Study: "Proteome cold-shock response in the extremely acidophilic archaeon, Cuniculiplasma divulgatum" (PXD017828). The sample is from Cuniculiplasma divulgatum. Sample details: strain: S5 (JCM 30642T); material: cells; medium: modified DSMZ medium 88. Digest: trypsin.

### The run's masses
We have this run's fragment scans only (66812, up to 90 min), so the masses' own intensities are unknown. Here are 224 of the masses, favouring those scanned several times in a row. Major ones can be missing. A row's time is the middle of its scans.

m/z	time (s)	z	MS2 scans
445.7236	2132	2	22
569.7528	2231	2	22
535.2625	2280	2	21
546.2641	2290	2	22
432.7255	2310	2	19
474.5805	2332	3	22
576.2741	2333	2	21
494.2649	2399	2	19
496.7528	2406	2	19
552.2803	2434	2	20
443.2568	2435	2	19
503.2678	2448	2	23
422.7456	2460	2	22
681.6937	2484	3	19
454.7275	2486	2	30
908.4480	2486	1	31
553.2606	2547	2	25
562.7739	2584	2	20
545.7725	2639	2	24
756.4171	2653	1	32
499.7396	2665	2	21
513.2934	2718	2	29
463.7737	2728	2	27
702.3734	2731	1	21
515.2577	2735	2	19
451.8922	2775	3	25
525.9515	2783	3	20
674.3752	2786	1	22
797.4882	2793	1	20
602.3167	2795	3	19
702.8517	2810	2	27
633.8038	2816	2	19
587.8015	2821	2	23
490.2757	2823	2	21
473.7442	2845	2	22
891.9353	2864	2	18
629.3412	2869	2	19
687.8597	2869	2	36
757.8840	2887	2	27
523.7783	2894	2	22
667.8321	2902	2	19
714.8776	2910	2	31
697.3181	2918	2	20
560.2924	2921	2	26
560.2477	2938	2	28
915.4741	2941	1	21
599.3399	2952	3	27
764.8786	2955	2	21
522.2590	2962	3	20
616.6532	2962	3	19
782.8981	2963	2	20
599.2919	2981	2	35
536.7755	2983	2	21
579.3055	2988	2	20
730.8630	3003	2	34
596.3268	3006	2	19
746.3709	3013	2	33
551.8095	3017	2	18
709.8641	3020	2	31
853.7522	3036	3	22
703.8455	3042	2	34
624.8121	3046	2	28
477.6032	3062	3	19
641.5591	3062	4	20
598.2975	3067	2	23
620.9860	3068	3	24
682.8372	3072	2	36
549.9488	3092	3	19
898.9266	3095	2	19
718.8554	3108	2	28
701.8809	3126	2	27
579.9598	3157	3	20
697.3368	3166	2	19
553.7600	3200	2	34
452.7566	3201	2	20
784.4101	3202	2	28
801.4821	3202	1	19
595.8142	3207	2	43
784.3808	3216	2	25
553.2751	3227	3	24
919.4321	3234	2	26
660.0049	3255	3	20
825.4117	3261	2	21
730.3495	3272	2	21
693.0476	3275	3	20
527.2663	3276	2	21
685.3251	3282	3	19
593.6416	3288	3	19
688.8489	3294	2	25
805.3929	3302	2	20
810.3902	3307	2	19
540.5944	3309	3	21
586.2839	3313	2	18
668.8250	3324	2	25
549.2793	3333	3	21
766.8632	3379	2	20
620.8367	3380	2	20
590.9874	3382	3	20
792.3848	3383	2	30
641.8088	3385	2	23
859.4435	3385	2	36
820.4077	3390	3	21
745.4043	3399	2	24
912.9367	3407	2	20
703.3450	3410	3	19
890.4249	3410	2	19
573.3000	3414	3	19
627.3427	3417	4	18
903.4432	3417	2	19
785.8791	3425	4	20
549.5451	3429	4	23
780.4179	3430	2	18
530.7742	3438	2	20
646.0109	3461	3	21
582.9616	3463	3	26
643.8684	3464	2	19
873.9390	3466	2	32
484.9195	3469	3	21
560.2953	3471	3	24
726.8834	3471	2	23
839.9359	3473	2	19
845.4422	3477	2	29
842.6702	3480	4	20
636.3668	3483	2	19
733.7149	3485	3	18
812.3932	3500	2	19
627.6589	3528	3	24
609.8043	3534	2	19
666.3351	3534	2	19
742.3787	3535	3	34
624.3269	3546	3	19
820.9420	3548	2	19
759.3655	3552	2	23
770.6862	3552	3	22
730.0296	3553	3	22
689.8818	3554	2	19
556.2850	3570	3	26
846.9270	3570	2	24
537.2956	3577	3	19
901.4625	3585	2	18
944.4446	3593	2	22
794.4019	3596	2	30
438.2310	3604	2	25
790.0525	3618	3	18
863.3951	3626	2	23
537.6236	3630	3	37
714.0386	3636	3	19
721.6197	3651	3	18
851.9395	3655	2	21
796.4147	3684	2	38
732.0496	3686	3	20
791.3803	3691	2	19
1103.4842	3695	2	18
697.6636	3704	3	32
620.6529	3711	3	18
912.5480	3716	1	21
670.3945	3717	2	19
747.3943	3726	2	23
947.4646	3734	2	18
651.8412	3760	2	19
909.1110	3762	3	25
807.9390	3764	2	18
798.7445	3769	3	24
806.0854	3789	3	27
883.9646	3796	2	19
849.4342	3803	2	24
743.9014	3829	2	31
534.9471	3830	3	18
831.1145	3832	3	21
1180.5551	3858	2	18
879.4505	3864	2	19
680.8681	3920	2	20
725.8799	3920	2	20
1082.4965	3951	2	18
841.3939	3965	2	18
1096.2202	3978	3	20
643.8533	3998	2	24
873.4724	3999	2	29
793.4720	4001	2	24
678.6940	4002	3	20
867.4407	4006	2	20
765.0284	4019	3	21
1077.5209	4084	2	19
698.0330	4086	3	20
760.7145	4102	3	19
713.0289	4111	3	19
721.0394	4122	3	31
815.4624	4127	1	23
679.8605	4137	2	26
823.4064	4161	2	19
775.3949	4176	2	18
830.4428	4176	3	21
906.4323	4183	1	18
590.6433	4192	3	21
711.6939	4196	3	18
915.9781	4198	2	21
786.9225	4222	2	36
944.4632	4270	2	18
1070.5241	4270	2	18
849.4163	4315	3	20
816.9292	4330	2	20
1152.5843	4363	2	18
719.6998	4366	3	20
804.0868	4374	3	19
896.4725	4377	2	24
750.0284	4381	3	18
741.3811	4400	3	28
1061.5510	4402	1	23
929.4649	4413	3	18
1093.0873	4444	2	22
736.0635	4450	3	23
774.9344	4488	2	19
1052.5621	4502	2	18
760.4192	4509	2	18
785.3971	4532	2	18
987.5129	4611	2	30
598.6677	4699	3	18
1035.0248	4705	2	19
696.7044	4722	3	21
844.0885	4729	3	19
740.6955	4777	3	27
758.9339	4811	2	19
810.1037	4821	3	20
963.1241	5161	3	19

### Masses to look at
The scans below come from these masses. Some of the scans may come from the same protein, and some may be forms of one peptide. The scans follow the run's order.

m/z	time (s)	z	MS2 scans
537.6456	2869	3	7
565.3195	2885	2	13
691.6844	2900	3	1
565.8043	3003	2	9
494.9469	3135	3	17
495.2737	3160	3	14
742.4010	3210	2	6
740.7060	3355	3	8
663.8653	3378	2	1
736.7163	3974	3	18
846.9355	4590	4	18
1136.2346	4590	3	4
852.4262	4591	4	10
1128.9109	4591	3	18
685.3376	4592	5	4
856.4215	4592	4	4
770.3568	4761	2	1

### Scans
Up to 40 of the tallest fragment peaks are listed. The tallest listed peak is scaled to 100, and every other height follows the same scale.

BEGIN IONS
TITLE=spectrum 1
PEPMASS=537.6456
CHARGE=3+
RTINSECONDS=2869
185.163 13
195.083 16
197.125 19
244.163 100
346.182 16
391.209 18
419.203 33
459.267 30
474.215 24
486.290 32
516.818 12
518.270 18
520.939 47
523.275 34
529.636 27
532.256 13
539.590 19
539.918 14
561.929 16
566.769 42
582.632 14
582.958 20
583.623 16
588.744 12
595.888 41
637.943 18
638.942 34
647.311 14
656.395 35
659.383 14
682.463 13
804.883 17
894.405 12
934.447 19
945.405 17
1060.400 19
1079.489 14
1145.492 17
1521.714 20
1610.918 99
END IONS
Assigned peaks: 346.182 y3 +NGR | 459.267 y4 +L | 659.383 y6 +SL | 1610.918 p
Proposed peptide: KEIKPENLSLLNGR
Certainty: 60%
Other candidates: none of these, probability 40%
Protein: Small ribosomal subunit protein eS6 (rps6e, A0A1N5W8Y7), if the peptide is right

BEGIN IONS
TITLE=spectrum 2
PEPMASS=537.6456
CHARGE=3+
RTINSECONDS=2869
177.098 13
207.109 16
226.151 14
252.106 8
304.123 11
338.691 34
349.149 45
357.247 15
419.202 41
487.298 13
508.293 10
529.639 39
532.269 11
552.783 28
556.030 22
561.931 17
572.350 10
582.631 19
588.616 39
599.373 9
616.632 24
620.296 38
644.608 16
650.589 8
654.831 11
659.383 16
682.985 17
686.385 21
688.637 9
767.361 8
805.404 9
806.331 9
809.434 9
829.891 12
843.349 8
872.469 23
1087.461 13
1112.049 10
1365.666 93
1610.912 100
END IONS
Assigned peaks: 572.350 y5 | 659.383 y6 +S | 1610.912 p
Proposed peptide: KEIKPENLSLLNGR
Certainty: 60%
Other candidates: none of these, probability 40%
Protein: Small ribosomal subunit protein eS6 (rps6e, A0A1N5W8Y7), if the peptide is right

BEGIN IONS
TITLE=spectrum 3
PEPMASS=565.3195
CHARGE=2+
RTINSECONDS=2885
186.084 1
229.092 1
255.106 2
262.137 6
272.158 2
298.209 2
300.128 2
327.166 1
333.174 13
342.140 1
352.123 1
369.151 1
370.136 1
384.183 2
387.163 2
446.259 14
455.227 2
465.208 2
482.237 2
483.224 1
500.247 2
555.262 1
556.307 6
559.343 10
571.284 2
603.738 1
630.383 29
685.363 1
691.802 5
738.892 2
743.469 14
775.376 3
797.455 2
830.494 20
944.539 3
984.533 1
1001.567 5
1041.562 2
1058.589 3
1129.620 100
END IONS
Assigned peaks: 262.137 y2 +DK | 333.174 y3 +A | 446.259 y4 +I | 559.343 y5 +I | 630.383 y6 +A | 743.469 y7 +L | 830.494 y8 +S | 944.539 y9 +N | 1001.567 y10 +G | 1058.589 y11 +G | 186.084 b3 +AGG | 300.128 b4 +N | 387.163 b5 +S | 500.247 b6 +L | 571.284 b7 +A | 797.455 b9 +II | 984.533 y10-NH3 | 1041.562 y11-NH3 | 369.151 b5-H2O | 370.136 b5-NH3 | 482.237 b6-H2O | 483.224 b6-NH3 | 556.307 p-H2O 2+ | 1129.620 p | 229.092 internal GGN | 272.158 internal SLA
Proposed peptide: AGGNSLAIIADK
Certainty: 90%
Other candidates: nothing close
Protein: Small ribosomal subunit protein eS6 (rps6e, A0A1N5W8Y7)

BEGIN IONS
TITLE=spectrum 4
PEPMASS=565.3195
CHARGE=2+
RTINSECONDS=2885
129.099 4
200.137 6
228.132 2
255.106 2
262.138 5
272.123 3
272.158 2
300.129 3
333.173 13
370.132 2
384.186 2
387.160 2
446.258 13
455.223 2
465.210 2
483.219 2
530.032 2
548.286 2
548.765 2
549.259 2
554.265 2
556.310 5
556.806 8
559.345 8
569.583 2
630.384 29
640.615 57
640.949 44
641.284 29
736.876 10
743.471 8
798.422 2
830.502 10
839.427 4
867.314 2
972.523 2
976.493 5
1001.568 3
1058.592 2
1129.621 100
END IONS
The same precursor as scan 3 and at about the same time. Shared peaks include scan 3's y3, y4, y5, y6, y7, y8, y10 and y11.
Assigned peaks: 262.138 y2 +DK | 333.173 y3 +A | 446.258 y4 +I | 559.345 y5 +I | 630.384 y6 +A | 743.471 y7 +L | 830.502 y8 +S | 1001.568 y10 +GN | 1058.592 y11 +G | 300.129 b4 | 387.160 b5 +S | 370.132 b5-NH3 | 483.219 b6-NH3 | 554.265 b7-NH3 | 556.310 p-H2O 2+ | 556.806 p-NH3 2+ | 1129.621 p | 272.158 internal SLA
Proposed peptide: AGGNSLAIIADK
Certainty: 90%
Other candidates: nothing close
Protein: Small ribosomal subunit protein eS6 (rps6e, A0A1N5W8Y7)

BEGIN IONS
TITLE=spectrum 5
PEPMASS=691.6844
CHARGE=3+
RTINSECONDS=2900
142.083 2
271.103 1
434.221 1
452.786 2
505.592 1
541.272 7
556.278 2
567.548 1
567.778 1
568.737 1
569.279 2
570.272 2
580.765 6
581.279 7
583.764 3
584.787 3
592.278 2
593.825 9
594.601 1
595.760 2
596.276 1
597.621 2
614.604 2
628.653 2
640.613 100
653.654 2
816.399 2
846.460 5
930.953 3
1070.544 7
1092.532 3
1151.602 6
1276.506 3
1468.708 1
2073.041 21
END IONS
Assigned peaks: 1468.708 y13 | 816.399 y14 2+ +Y | 930.953 y16 2+ +TQ | 2073.041 p
Proposed peptide: IVTQYGPDPLEKPEETKE
Certainty: 60%
Other candidates: none of these, probability 40%
Protein: Small ribosomal subunit protein eS6 (rps6e, A0A1N5W8Y7), if the peptide is right

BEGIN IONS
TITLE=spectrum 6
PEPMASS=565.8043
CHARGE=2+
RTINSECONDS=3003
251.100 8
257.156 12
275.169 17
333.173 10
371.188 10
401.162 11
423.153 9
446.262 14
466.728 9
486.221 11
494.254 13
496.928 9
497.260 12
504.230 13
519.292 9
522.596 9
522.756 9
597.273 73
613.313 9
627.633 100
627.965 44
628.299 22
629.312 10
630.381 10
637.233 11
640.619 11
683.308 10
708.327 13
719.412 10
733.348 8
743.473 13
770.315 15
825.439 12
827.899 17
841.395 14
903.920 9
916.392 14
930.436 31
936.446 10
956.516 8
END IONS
Compared with scan 3, the neutral mass is about 0.97 Da heavier. Shared peaks include that scan's y3, y4, y6 and y7.
Assigned peaks: 333.173 y3 +ADK | 446.262 y4 +I | 630.381 y6 +AI | 743.473 y7 +L
Proposed peptide: AGGN(+0.98)SLAIIADK
Certainty: 70%
Other candidates: none of these, probability 30%
Protein: Small ribosomal subunit protein eS6 (rps6e, A0A1N5W8Y7), if the peptide is right

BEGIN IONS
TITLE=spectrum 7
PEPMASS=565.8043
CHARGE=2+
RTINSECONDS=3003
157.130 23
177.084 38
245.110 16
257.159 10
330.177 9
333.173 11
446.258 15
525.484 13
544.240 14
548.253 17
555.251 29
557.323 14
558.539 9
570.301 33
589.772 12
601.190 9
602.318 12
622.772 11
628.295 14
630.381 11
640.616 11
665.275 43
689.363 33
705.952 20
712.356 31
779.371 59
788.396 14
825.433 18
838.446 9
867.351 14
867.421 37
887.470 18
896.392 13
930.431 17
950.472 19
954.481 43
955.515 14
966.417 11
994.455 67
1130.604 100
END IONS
Relative to scan 3, the neutral mass is about 0.97 Da heavier. The peaks in common include scan 3's y3, y4 and y6.
Assigned peaks: 333.173 y3 +ADK | 446.258 y4 +I | 630.381 y6 +AI | 245.110 y2-NH3 | 555.251 b7-NH3 | 1130.604 p
Proposed peptide: AGGN(+0.98)SLAIIADK
Certainty: 50%
Other candidates: none of these, probability 50%
Protein: Small ribosomal subunit protein eS6 (rps6e, A0A1N5W8Y7), if the peptide is right

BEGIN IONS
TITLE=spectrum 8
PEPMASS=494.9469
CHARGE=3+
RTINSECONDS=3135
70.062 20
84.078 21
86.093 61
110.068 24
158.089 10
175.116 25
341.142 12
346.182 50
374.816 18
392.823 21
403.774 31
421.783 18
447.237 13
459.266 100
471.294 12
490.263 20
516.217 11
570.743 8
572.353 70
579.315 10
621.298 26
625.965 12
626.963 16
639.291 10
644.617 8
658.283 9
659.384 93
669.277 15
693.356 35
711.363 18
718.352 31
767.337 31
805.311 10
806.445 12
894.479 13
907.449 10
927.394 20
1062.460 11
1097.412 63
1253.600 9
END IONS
Assigned peaks: 175.116 y1 +R | 346.182 y3 +NG | 459.266 y4 +L | 572.353 y5 +L | 659.384 y6 +S | 711.363 b6 | 158.089 y1-NH3 | 579.315 b5-H2O | 693.356 b6-H2O | 806.445 b7-H2O | 447.237 b8-H2O 2+ | 341.142 internal PEN
Proposed peptide: EIKPENLSLLNGR
Certainty: 99%
Other candidates: nothing close
Protein: Small ribosomal subunit protein eS6 (rps6e, A0A1N5W8Y7)

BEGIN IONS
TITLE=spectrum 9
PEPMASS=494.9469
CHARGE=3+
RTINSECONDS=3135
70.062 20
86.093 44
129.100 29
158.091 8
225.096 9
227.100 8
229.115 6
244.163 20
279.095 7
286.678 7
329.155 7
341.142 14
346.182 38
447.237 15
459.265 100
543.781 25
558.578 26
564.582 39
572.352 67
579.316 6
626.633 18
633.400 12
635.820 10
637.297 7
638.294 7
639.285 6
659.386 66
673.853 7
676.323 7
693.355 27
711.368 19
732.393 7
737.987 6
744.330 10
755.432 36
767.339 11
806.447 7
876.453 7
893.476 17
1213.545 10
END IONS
Same precursor as scan 8 and at about the same time. Recurring here: that scan's b6, y3, y4, y5 and y6.
Assigned peaks: 346.182 y3 +NGR | 459.265 y4 +L | 572.352 y5 +L | 286.678 y5 2+ | 659.386 y6 +S | 711.368 b6 | 158.091 y1-NH3 | 329.155 y3-NH3 | 755.432 y7-NH3 | 579.316 b5-H2O | 693.355 b6-H2O | 806.447 b7-H2O | 893.476 b8-H2O | 447.237 b8-H2O 2+ | 227.100 internal PE
Proposed peptide: EIKPENLSLLNGR
Certainty: 90%
Other candidates: nothing close
Protein: Small ribosomal subunit protein eS6 (rps6e, A0A1N5W8Y7)

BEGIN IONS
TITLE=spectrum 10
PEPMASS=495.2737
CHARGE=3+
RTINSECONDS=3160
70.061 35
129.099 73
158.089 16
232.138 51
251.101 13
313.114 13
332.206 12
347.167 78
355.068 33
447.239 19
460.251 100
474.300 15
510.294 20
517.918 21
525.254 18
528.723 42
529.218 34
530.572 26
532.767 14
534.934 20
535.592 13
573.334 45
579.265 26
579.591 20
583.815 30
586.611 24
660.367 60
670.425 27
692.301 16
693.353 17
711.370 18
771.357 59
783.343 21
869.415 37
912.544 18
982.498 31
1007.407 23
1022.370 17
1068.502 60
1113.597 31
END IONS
Compared with scan 8, the neutral mass is about 0.98 Da heavier. Shared peaks include scan 8's b6. Moved by the same mass: that scan's y3 to 347.167, y4 to 460.251, y5 to 573.334, y6 to 660.367.
Assigned peaks: 232.138 y2 +GR | 347.167 y3 +N(+0.98) | 460.251 y4 +L | 573.334 y5 +L | 660.367 y6 +S | 1113.597 y10 | 711.370 b6 | 158.089 y1-NH3 | 693.353 b6-H2O | 447.239 b8-H2O 2+
Proposed peptide: EIKPENLSLLN(+0.98)GR
Certainty: 99%
Other candidates: nothing close
Protein: Small ribosomal subunit protein eS6 (rps6e, A0A1N5W8Y7)

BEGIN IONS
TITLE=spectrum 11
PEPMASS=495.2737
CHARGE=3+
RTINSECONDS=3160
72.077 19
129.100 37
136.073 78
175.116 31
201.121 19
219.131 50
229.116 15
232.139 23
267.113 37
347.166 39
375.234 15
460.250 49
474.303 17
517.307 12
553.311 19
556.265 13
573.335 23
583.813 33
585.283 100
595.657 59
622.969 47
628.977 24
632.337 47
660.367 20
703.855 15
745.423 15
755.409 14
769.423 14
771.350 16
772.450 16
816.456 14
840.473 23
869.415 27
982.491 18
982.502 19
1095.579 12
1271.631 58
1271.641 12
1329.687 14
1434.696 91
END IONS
The same precursor as scan 10 and at about the same time. The peaks in common include that scan's y2, y3, y4, y5 and y6.
Assigned peaks: 175.116 y1 +R | 232.139 y2 +G | 347.166 y3 +N(+0.98) | 460.250 y4 +L | 573.335 y5 +L | 660.367 y6 +S | 1095.579 y10-H2O
Proposed peptide: EIKPENLSLLN(+0.98)GR
Certainty: 99%
Other candidates: nothing close
Protein: Small ribosomal subunit protein eS6 (rps6e, A0A1N5W8Y7)

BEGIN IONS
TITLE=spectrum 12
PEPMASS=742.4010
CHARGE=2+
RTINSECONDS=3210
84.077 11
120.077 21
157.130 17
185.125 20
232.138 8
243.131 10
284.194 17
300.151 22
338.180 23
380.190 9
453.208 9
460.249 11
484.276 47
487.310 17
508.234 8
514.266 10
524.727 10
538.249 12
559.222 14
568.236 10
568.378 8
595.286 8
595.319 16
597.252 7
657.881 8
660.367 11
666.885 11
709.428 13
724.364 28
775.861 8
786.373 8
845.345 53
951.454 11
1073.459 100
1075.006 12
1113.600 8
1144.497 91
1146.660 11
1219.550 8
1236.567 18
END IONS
Assigned peaks: 232.138 y2 +GR | 460.249 y4 +LN(+0.98) | 660.367 y6 +SL | 1113.600 y10 | 243.131 b2 +EI
Proposed peptide: EIKPENLSLLN(+0.98)GR
Certainty: 30%
Other candidates: none of these, probability 70%
Protein: Small ribosomal subunit protein eS6 (rps6e, A0A1N5W8Y7), if the peptide is right

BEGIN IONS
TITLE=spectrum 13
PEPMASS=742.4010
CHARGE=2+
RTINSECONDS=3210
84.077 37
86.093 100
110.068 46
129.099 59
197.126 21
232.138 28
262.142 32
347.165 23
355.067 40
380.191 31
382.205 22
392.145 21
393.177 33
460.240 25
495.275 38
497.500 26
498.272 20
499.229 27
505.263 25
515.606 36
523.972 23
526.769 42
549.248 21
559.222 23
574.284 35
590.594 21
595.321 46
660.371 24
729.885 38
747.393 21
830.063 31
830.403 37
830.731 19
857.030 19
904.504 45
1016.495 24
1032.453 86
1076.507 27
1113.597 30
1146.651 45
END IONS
Assigned peaks: 232.138 y2 +GR | 347.165 y3 +N(+0.98) | 660.371 y6 +SLL | 1113.597 y10
Proposed peptide: EIKPENLSLLN(+0.98)GR
Certainty: 30%
Other candidates: none of these, probability 70%
Protein: Small ribosomal subunit protein eS6 (rps6e, A0A1N5W8Y7), if the peptide is right

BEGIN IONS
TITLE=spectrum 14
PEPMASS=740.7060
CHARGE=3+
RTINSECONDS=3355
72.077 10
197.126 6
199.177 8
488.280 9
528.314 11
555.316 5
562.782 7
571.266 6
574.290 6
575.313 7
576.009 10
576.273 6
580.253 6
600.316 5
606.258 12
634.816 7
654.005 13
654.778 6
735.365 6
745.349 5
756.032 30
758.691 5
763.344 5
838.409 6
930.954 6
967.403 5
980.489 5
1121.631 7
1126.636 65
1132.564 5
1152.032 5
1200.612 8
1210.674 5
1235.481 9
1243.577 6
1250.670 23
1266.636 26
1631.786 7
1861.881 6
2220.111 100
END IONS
Assigned peaks: 600.316 y10 2+ | 1631.786 y14 | 930.954 y16 2+ +TQ | 980.489 y17 2+ +V | 735.365 b6-NH3 | 2220.111 p
Proposed peptide: FIVTQYGPDPLEKPEETKE
Certainty: 60%
Other candidates: none of these, probability 40%
Protein: Small ribosomal subunit protein eS6 (rps6e, A0A1N5W8Y7), if the peptide is right

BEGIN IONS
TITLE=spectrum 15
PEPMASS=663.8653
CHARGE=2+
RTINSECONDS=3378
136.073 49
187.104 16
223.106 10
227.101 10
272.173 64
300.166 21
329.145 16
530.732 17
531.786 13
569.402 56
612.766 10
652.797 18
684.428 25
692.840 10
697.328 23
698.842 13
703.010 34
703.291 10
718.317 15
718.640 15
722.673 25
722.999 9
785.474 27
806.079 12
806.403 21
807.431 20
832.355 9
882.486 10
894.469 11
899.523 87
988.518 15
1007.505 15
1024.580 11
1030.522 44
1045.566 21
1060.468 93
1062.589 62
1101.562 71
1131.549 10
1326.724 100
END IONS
Assigned peaks: 1024.580 b9 | 807.431 b7-NH3 | 894.469 b8-NH3 | 1326.724 p
Proposed peptide: EIKPENLSLLNG
Certainty: 45%
Other candidates: none of these, probability 55%
Protein: Small ribosomal subunit protein eS6 (rps6e, A0A1N5W8Y7), if the peptide is right

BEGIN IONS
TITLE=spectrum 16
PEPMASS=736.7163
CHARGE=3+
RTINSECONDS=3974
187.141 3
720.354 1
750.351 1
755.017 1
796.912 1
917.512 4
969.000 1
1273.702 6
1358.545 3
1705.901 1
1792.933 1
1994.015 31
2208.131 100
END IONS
Assigned peaks: 917.512 y8 | 1273.702 y11 +PMK | 796.912 y14 2+ +DGF | 1705.901 y15 +I | 1792.933 y16 +S | 969.000 y18 2+ +GS | 1994.015 y19 +G | 2208.131 p
Proposed peptide: ITGGSSIDGFPMKPDLFIQGK
Certainty: 90%
Other candidates: nothing close
Protein: Small ribosomal subunit protein eS6 (rps6e, A0A1N5W8Y7)

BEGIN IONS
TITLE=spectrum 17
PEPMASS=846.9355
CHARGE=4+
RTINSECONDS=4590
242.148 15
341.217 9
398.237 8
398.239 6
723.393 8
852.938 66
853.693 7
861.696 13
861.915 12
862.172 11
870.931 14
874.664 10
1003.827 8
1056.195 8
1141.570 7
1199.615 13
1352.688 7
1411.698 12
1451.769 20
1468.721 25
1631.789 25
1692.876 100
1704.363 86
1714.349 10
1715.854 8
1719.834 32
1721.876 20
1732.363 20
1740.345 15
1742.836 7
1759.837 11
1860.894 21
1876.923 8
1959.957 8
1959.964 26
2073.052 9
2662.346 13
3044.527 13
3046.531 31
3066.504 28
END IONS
Assigned peaks: 1199.615 y10 | 1411.698 y12 +PD | 1468.721 y13 +G | 1631.789 y14 +Y | 1759.837 y15 +Q | 1860.894 y16 +T | 1959.957 y17 +V | 2073.052 y18 +I | 2662.346 y23 | 3044.527 y27 | 242.148 b3 +GAI | 341.217 b4 +V | 398.239 b5 +G | 723.393 b8 +PDI | 1742.836 y15-NH3 | 1692.876 p 2+
Proposed peptide: GAIVGPDISQLNFIVTQYGPDPLEKPEETKE
Certainty: 90%
Other candidates: nothing close
Protein: Small ribosomal subunit protein eS6 (rps6e, A0A1N5W8Y7)

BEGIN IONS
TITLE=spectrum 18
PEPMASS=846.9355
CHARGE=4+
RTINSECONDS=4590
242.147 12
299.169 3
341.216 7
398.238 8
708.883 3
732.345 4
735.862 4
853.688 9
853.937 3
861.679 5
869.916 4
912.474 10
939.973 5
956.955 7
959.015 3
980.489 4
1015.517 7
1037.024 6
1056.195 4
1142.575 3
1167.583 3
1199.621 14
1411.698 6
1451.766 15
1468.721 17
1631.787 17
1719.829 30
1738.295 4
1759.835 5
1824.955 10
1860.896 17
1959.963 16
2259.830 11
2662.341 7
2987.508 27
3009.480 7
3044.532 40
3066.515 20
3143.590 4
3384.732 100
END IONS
Same precursor as scan 17 and at about the same time. The peaks in common include that scan's y12, y13, y14, y15, y16, y17, y23 and y27.
Assigned peaks: 732.345 y6 | 1199.621 y10 | 1411.698 y12 +PD | 1468.721 y13 +G | 1631.787 y14 +Y | 1759.835 y15 +Q | 1860.896 y16 +T | 1959.963 y17 +V | 980.489 y17 2+ | 1037.024 y18 2+ +I | 1167.583 y20 2+ +NF | 2662.341 y23 +SQL | 2987.508 y26 +PDI | 3044.532 y27 +G | 1015.517 y27 3+ | 3143.590 y28 +V | 242.147 b3 +GAI | 341.216 b4 +V | 398.238 b5 +G | 3384.732 p
Proposed peptide: GAIVGPDISQLNFIVTQYGPDPLEKPEETKE
Certainty: 90%
Other candidates: nothing close
Protein: Small ribosomal subunit protein eS6 (rps6e, A0A1N5W8Y7)

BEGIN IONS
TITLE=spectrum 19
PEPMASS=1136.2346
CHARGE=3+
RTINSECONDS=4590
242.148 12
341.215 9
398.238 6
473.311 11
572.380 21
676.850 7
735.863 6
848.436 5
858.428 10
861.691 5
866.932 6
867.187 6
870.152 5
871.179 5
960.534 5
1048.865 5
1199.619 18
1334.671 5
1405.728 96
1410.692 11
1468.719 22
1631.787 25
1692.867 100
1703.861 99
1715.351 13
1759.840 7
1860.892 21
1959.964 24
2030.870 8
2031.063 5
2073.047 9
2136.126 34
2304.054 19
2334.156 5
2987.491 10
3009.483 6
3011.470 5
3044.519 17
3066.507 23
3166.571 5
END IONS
Assigned peaks: 1199.619 y10 | 1468.719 y13 +GPD | 1631.787 y14 +Y | 1759.840 y15 +Q | 1860.892 y16 +T | 1959.964 y17 +V | 2073.047 y18 +I | 2334.156 y20 +NF | 3009.483 y26 | 3066.507 y27 +G | 242.148 b3 +GAI | 341.215 b4 +V | 398.238 b5 +G | 1334.671 b13 | 1703.861 p 2+
Proposed peptide: GAIVGPDISQLNFIVTQYGPDPLEKPEETKE and a sodium ion in place of a proton (+21.982 Da), position not fixed by the fragments
Certainty: 40%
Other candidates: none of these, probability 60%
Protein: Small ribosomal subunit protein eS6 (rps6e, A0A1N5W8Y7), if the peptide is right

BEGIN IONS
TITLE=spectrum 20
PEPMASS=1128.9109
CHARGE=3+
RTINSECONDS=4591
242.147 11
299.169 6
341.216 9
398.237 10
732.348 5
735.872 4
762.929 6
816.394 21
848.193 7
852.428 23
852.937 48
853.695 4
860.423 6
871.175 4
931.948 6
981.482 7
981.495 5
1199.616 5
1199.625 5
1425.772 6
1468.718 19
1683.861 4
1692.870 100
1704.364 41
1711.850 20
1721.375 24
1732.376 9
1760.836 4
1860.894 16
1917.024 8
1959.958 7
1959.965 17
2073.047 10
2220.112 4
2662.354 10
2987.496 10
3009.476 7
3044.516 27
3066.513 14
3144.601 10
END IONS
The same neutral mass as scan 17, at another charge and at about the same time. The peaks in common include scan 17's b5, y10, y13, y16, y17, y18, y23 and y27.
Assigned peaks: 732.348 y6 | 1199.616 y10 | 1468.718 y13 +GPD | 816.394 y14 2+ +Y | 1860.894 y16 +TQ | 1959.958 y17 +V | 2073.047 y18 +I | 2220.112 y19 +F | 2662.354 y23 | 2987.496 y26 +PDI | 3044.516 y27 +G | 242.147 b3 +GAI | 341.216 b4 +V | 398.237 b5 +G | 1425.772 b14 | 1917.024 b18 | 1692.870 p 2+
Proposed peptide: GAIVGPDISQLNFIVTQYGPDPLEKPEETKE
Certainty: 90%
Other candidates: nothing close
Protein: Small ribosomal subunit protein eS6 (rps6e, A0A1N5W8Y7)

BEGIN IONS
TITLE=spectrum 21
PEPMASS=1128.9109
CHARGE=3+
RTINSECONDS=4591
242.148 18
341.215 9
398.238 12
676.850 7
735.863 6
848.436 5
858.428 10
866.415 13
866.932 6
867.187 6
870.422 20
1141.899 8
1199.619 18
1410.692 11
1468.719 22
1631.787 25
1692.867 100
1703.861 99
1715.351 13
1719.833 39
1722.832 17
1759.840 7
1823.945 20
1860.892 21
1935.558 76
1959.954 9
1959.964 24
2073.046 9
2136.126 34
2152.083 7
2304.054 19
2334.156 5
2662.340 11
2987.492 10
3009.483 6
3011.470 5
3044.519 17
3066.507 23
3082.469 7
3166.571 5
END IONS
The same precursor as scan 20 and at about the same time. Shared peaks include that scan's y10, y13, y16, y17, y18, y23, y26 and y27.
Assigned peaks: 1199.619 y10 | 1468.719 y13 +GPD | 1631.787 y14 +Y | 1759.840 y15 +Q | 1860.892 y16 +T | 1959.954 y17 +V | 2073.046 y18 +I | 2334.156 y20 +NF | 2662.340 y23 +SQL | 2987.492 y26 +PDI | 3044.519 y27 +G | 242.148 b3 +GAI | 341.215 b4 +V | 398.238 b5 +G | 1692.867 p 2+
Proposed peptide: GAIVGPDISQLNFIVTQYGPDPLEKPEETKE
Certainty: 90%
Other candidates: nothing close
Protein: Small ribosomal subunit protein eS6 (rps6e, A0A1N5W8Y7)

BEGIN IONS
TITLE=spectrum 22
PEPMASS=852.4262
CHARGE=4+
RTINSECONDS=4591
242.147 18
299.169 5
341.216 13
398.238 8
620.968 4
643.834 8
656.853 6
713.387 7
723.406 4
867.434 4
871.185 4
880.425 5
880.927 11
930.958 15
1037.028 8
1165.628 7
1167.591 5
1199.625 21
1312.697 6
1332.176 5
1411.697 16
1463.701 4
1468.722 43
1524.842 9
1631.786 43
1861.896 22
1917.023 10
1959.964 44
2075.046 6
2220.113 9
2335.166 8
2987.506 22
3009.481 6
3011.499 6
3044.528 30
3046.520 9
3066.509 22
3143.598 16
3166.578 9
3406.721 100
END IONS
Assigned peaks: no assignments
Proposed peptide: unknown

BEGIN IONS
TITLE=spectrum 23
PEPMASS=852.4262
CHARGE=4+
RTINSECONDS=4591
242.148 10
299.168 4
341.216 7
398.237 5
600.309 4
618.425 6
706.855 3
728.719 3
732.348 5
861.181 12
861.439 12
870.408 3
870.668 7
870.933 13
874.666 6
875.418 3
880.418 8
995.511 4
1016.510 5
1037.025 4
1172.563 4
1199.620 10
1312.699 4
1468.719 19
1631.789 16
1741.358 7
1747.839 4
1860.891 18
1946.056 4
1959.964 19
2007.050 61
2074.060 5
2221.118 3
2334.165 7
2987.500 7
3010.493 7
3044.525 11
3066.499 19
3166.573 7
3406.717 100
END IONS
Assigned peaks: 732.348 y6 | 1199.620 y10 | 600.309 y10 2+ | 1468.719 y13 +GPD | 1631.789 y14 +Y | 880.418 y15 2+ +Q | 1860.891 y16 +T | 1959.964 y17 +V | 1037.025 y18 2+ +I | 2334.165 y20 +NF | 3066.499 y27 | 242.148 b3 +GAI | 341.216 b4 +V | 398.237 b5 +G | 3406.717 p
Proposed peptide: GAIVGPDISQLNFIVTQYGPDPLEKPEETKE and a sodium ion in place of a proton (+21.982 Da), position not fixed by the fragments
Certainty: 40%
Other candidates: none of these, probability 60%
Protein: Small ribosomal subunit protein eS6 (rps6e, A0A1N5W8Y7), if the peptide is right

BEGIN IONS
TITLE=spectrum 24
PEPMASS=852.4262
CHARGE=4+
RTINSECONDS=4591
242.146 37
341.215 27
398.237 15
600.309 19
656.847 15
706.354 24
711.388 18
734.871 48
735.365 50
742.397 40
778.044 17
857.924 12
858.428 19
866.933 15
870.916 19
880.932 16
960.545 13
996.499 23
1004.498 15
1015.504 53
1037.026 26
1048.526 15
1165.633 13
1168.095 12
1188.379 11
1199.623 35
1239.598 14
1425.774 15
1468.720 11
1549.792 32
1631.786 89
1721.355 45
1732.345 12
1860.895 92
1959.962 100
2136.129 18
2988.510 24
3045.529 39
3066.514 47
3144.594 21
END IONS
Assigned peaks: no assignments
Proposed peptide: no confident match

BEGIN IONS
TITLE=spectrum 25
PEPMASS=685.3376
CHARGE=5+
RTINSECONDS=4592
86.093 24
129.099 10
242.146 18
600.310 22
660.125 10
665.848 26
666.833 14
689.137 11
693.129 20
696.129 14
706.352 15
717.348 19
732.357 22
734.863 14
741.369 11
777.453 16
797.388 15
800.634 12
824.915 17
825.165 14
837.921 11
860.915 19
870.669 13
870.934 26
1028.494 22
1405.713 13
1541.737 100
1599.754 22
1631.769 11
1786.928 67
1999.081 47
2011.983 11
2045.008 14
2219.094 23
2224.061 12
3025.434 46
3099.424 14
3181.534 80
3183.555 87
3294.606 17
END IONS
Assigned peaks: 600.310 y10 2+ | 706.352 y12 2+ +PD | 734.863 y13 2+ +G | 1631.769 y14 +Y | 3025.434 y26 | 1541.737 y27 2+ +G | 3181.534 y28 +V | 3294.606 y29 +I | 2011.983 b19 | 2224.061 b21 +PD
Proposed peptide: GAIVGPDISQLNFIVTQYGPDPLEKPEETKE with a calcium ion in place of two protons (+37.947 Da) (unlocalised)
Certainty: 40%
Other candidates: none of these, probability 60%
Protein: Small ribosomal subunit protein eS6 (rps6e, A0A1N5W8Y7), if the peptide is right

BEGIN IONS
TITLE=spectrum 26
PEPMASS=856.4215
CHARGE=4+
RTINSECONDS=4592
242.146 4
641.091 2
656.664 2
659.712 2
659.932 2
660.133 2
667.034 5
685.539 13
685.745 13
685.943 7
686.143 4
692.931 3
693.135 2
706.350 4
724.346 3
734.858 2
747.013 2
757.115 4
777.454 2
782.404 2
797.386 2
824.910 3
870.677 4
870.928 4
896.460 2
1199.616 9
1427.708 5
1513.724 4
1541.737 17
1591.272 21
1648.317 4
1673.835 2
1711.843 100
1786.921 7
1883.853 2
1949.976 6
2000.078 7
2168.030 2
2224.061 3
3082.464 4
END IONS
Assigned peaks: 1199.616 y10 | 706.350 y12 2+ +PD | 734.858 y13 2+ +G | 3082.464 y27 | 1541.737 y27 2+ | 1591.272 y28 2+ +V | 242.146 b3 +GAI | 2224.061 b21 | 1711.843 p 2+
Proposed peptide: GAIVGPDISQLNFIVTQYGPDPLEKPEETKE, carrying a calcium ion in place of two protons (+37.947 Da) at an undetermined site
Certainty: 40%
Other candidates: none of these, probability 60%
Protein: Small ribosomal subunit protein eS6 (rps6e, A0A1N5W8Y7), if the peptide is right

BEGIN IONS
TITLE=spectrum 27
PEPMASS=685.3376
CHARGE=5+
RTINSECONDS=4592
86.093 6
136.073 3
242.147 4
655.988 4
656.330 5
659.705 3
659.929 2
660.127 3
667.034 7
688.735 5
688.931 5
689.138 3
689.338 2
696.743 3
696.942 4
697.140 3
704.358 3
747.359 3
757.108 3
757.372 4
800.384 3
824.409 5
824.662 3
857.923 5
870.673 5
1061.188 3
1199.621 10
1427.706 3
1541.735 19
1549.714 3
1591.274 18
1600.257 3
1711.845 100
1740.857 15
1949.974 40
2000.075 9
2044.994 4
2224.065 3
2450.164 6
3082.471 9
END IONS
Assigned peaks: no assignments
Proposed peptide: not identified

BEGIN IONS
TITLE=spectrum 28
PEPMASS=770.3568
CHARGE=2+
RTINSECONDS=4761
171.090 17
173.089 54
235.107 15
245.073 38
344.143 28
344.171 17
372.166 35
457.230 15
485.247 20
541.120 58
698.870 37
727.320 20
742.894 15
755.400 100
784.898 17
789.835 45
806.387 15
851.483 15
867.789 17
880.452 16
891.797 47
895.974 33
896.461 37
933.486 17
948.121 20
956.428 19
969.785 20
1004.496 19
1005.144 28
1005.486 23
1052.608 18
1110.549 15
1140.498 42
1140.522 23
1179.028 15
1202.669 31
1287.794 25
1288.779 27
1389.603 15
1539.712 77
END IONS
Assigned peaks: 173.089 y2 +PG | 727.320 y6 | 1539.712 p
Proposed peptide: VGEEIDGIFFEMPG
Certainty: 60%
Other candidates: none of these, probability 40%
Protein: Small ribosomal subunit protein eS6 (rps6e, A0A1N5W8Y7), if the peptide is right

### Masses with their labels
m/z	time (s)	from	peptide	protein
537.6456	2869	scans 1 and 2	KEIKPENLSLLNGR (uncertain)	rps6e, if the peptide is right
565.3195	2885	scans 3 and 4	AGGNSLAIIADK	rps6e
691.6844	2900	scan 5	IVTQYGPDPLEKPEETKE (uncertain)	rps6e, if the peptide is right
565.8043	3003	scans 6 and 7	AGGN(+0.98)SLAIIADK (uncertain)	rps6e, if the peptide is right
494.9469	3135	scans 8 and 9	EIKPENLSLLNGR	rps6e
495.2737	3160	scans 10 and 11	EIKPENLSLLN(+0.98)GR	rps6e
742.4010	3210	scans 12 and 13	EIKPENLSLLN(+0.98)GR (only a guess)	rps6e, if the peptide is right
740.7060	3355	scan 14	FIVTQYGPDPLEKPEETKE (uncertain)	rps6e, if the peptide is right
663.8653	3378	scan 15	EIKPENLSLLNG (only a guess)	rps6e, if the peptide is right
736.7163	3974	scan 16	ITGGSSIDGFPMKPDLFIQGK	rps6e
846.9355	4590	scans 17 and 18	GAIVGPDISQLNFIVTQYGPDPLEKPEETKE	rps6e
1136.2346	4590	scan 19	GAIVGPDISQLNFIVTQYGPDPLEKPEETKE and a sodium ion in place of a proton (+21.982 Da), position not fixed by the fragments (only a guess)	rps6e, if the peptide is right
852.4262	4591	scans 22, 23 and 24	GAIVGPDISQLNFIVTQYGPDPLEKPEETKE plus a sodium ion in place of a proton (+21.982 Da), site not determined (only a guess)	rps6e, if the peptide is right
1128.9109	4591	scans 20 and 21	GAIVGPDISQLNFIVTQYGPDPLEKPEETKE	rps6e
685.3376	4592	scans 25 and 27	GAIVGPDISQLNFIVTQYGPDPLEKPEETKE, carrying a calcium ion in place of two protons (+37.947 Da) at an undetermined site (only a guess)	rps6e, if the peptide is right
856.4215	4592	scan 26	GAIVGPDISQLNFIVTQYGPDPLEKPEETKE, carrying a calcium ion in place of two protons (+37.947 Da) at an undetermined site (only a guess)	rps6e, if the peptide is right
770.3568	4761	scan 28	VGEEIDGIFFEMPG (uncertain)	rps6e, if the peptide is right

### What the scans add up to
- Scans 3, 4, 8, 9, 10, 11, 16, 17, 18, 20 and 21: 4 peptides of Small ribosomal subunit protein eS6 (rps6e, A0A1N5W8Y7). These scans cover residues 2-13, 22-34, 54-74 and 99-129 of its 129 residues. Scans 1, 2, 5, 6, 7, 12, 13, 14, 15, 19, 23, 25, 26 and 28 may belong here too.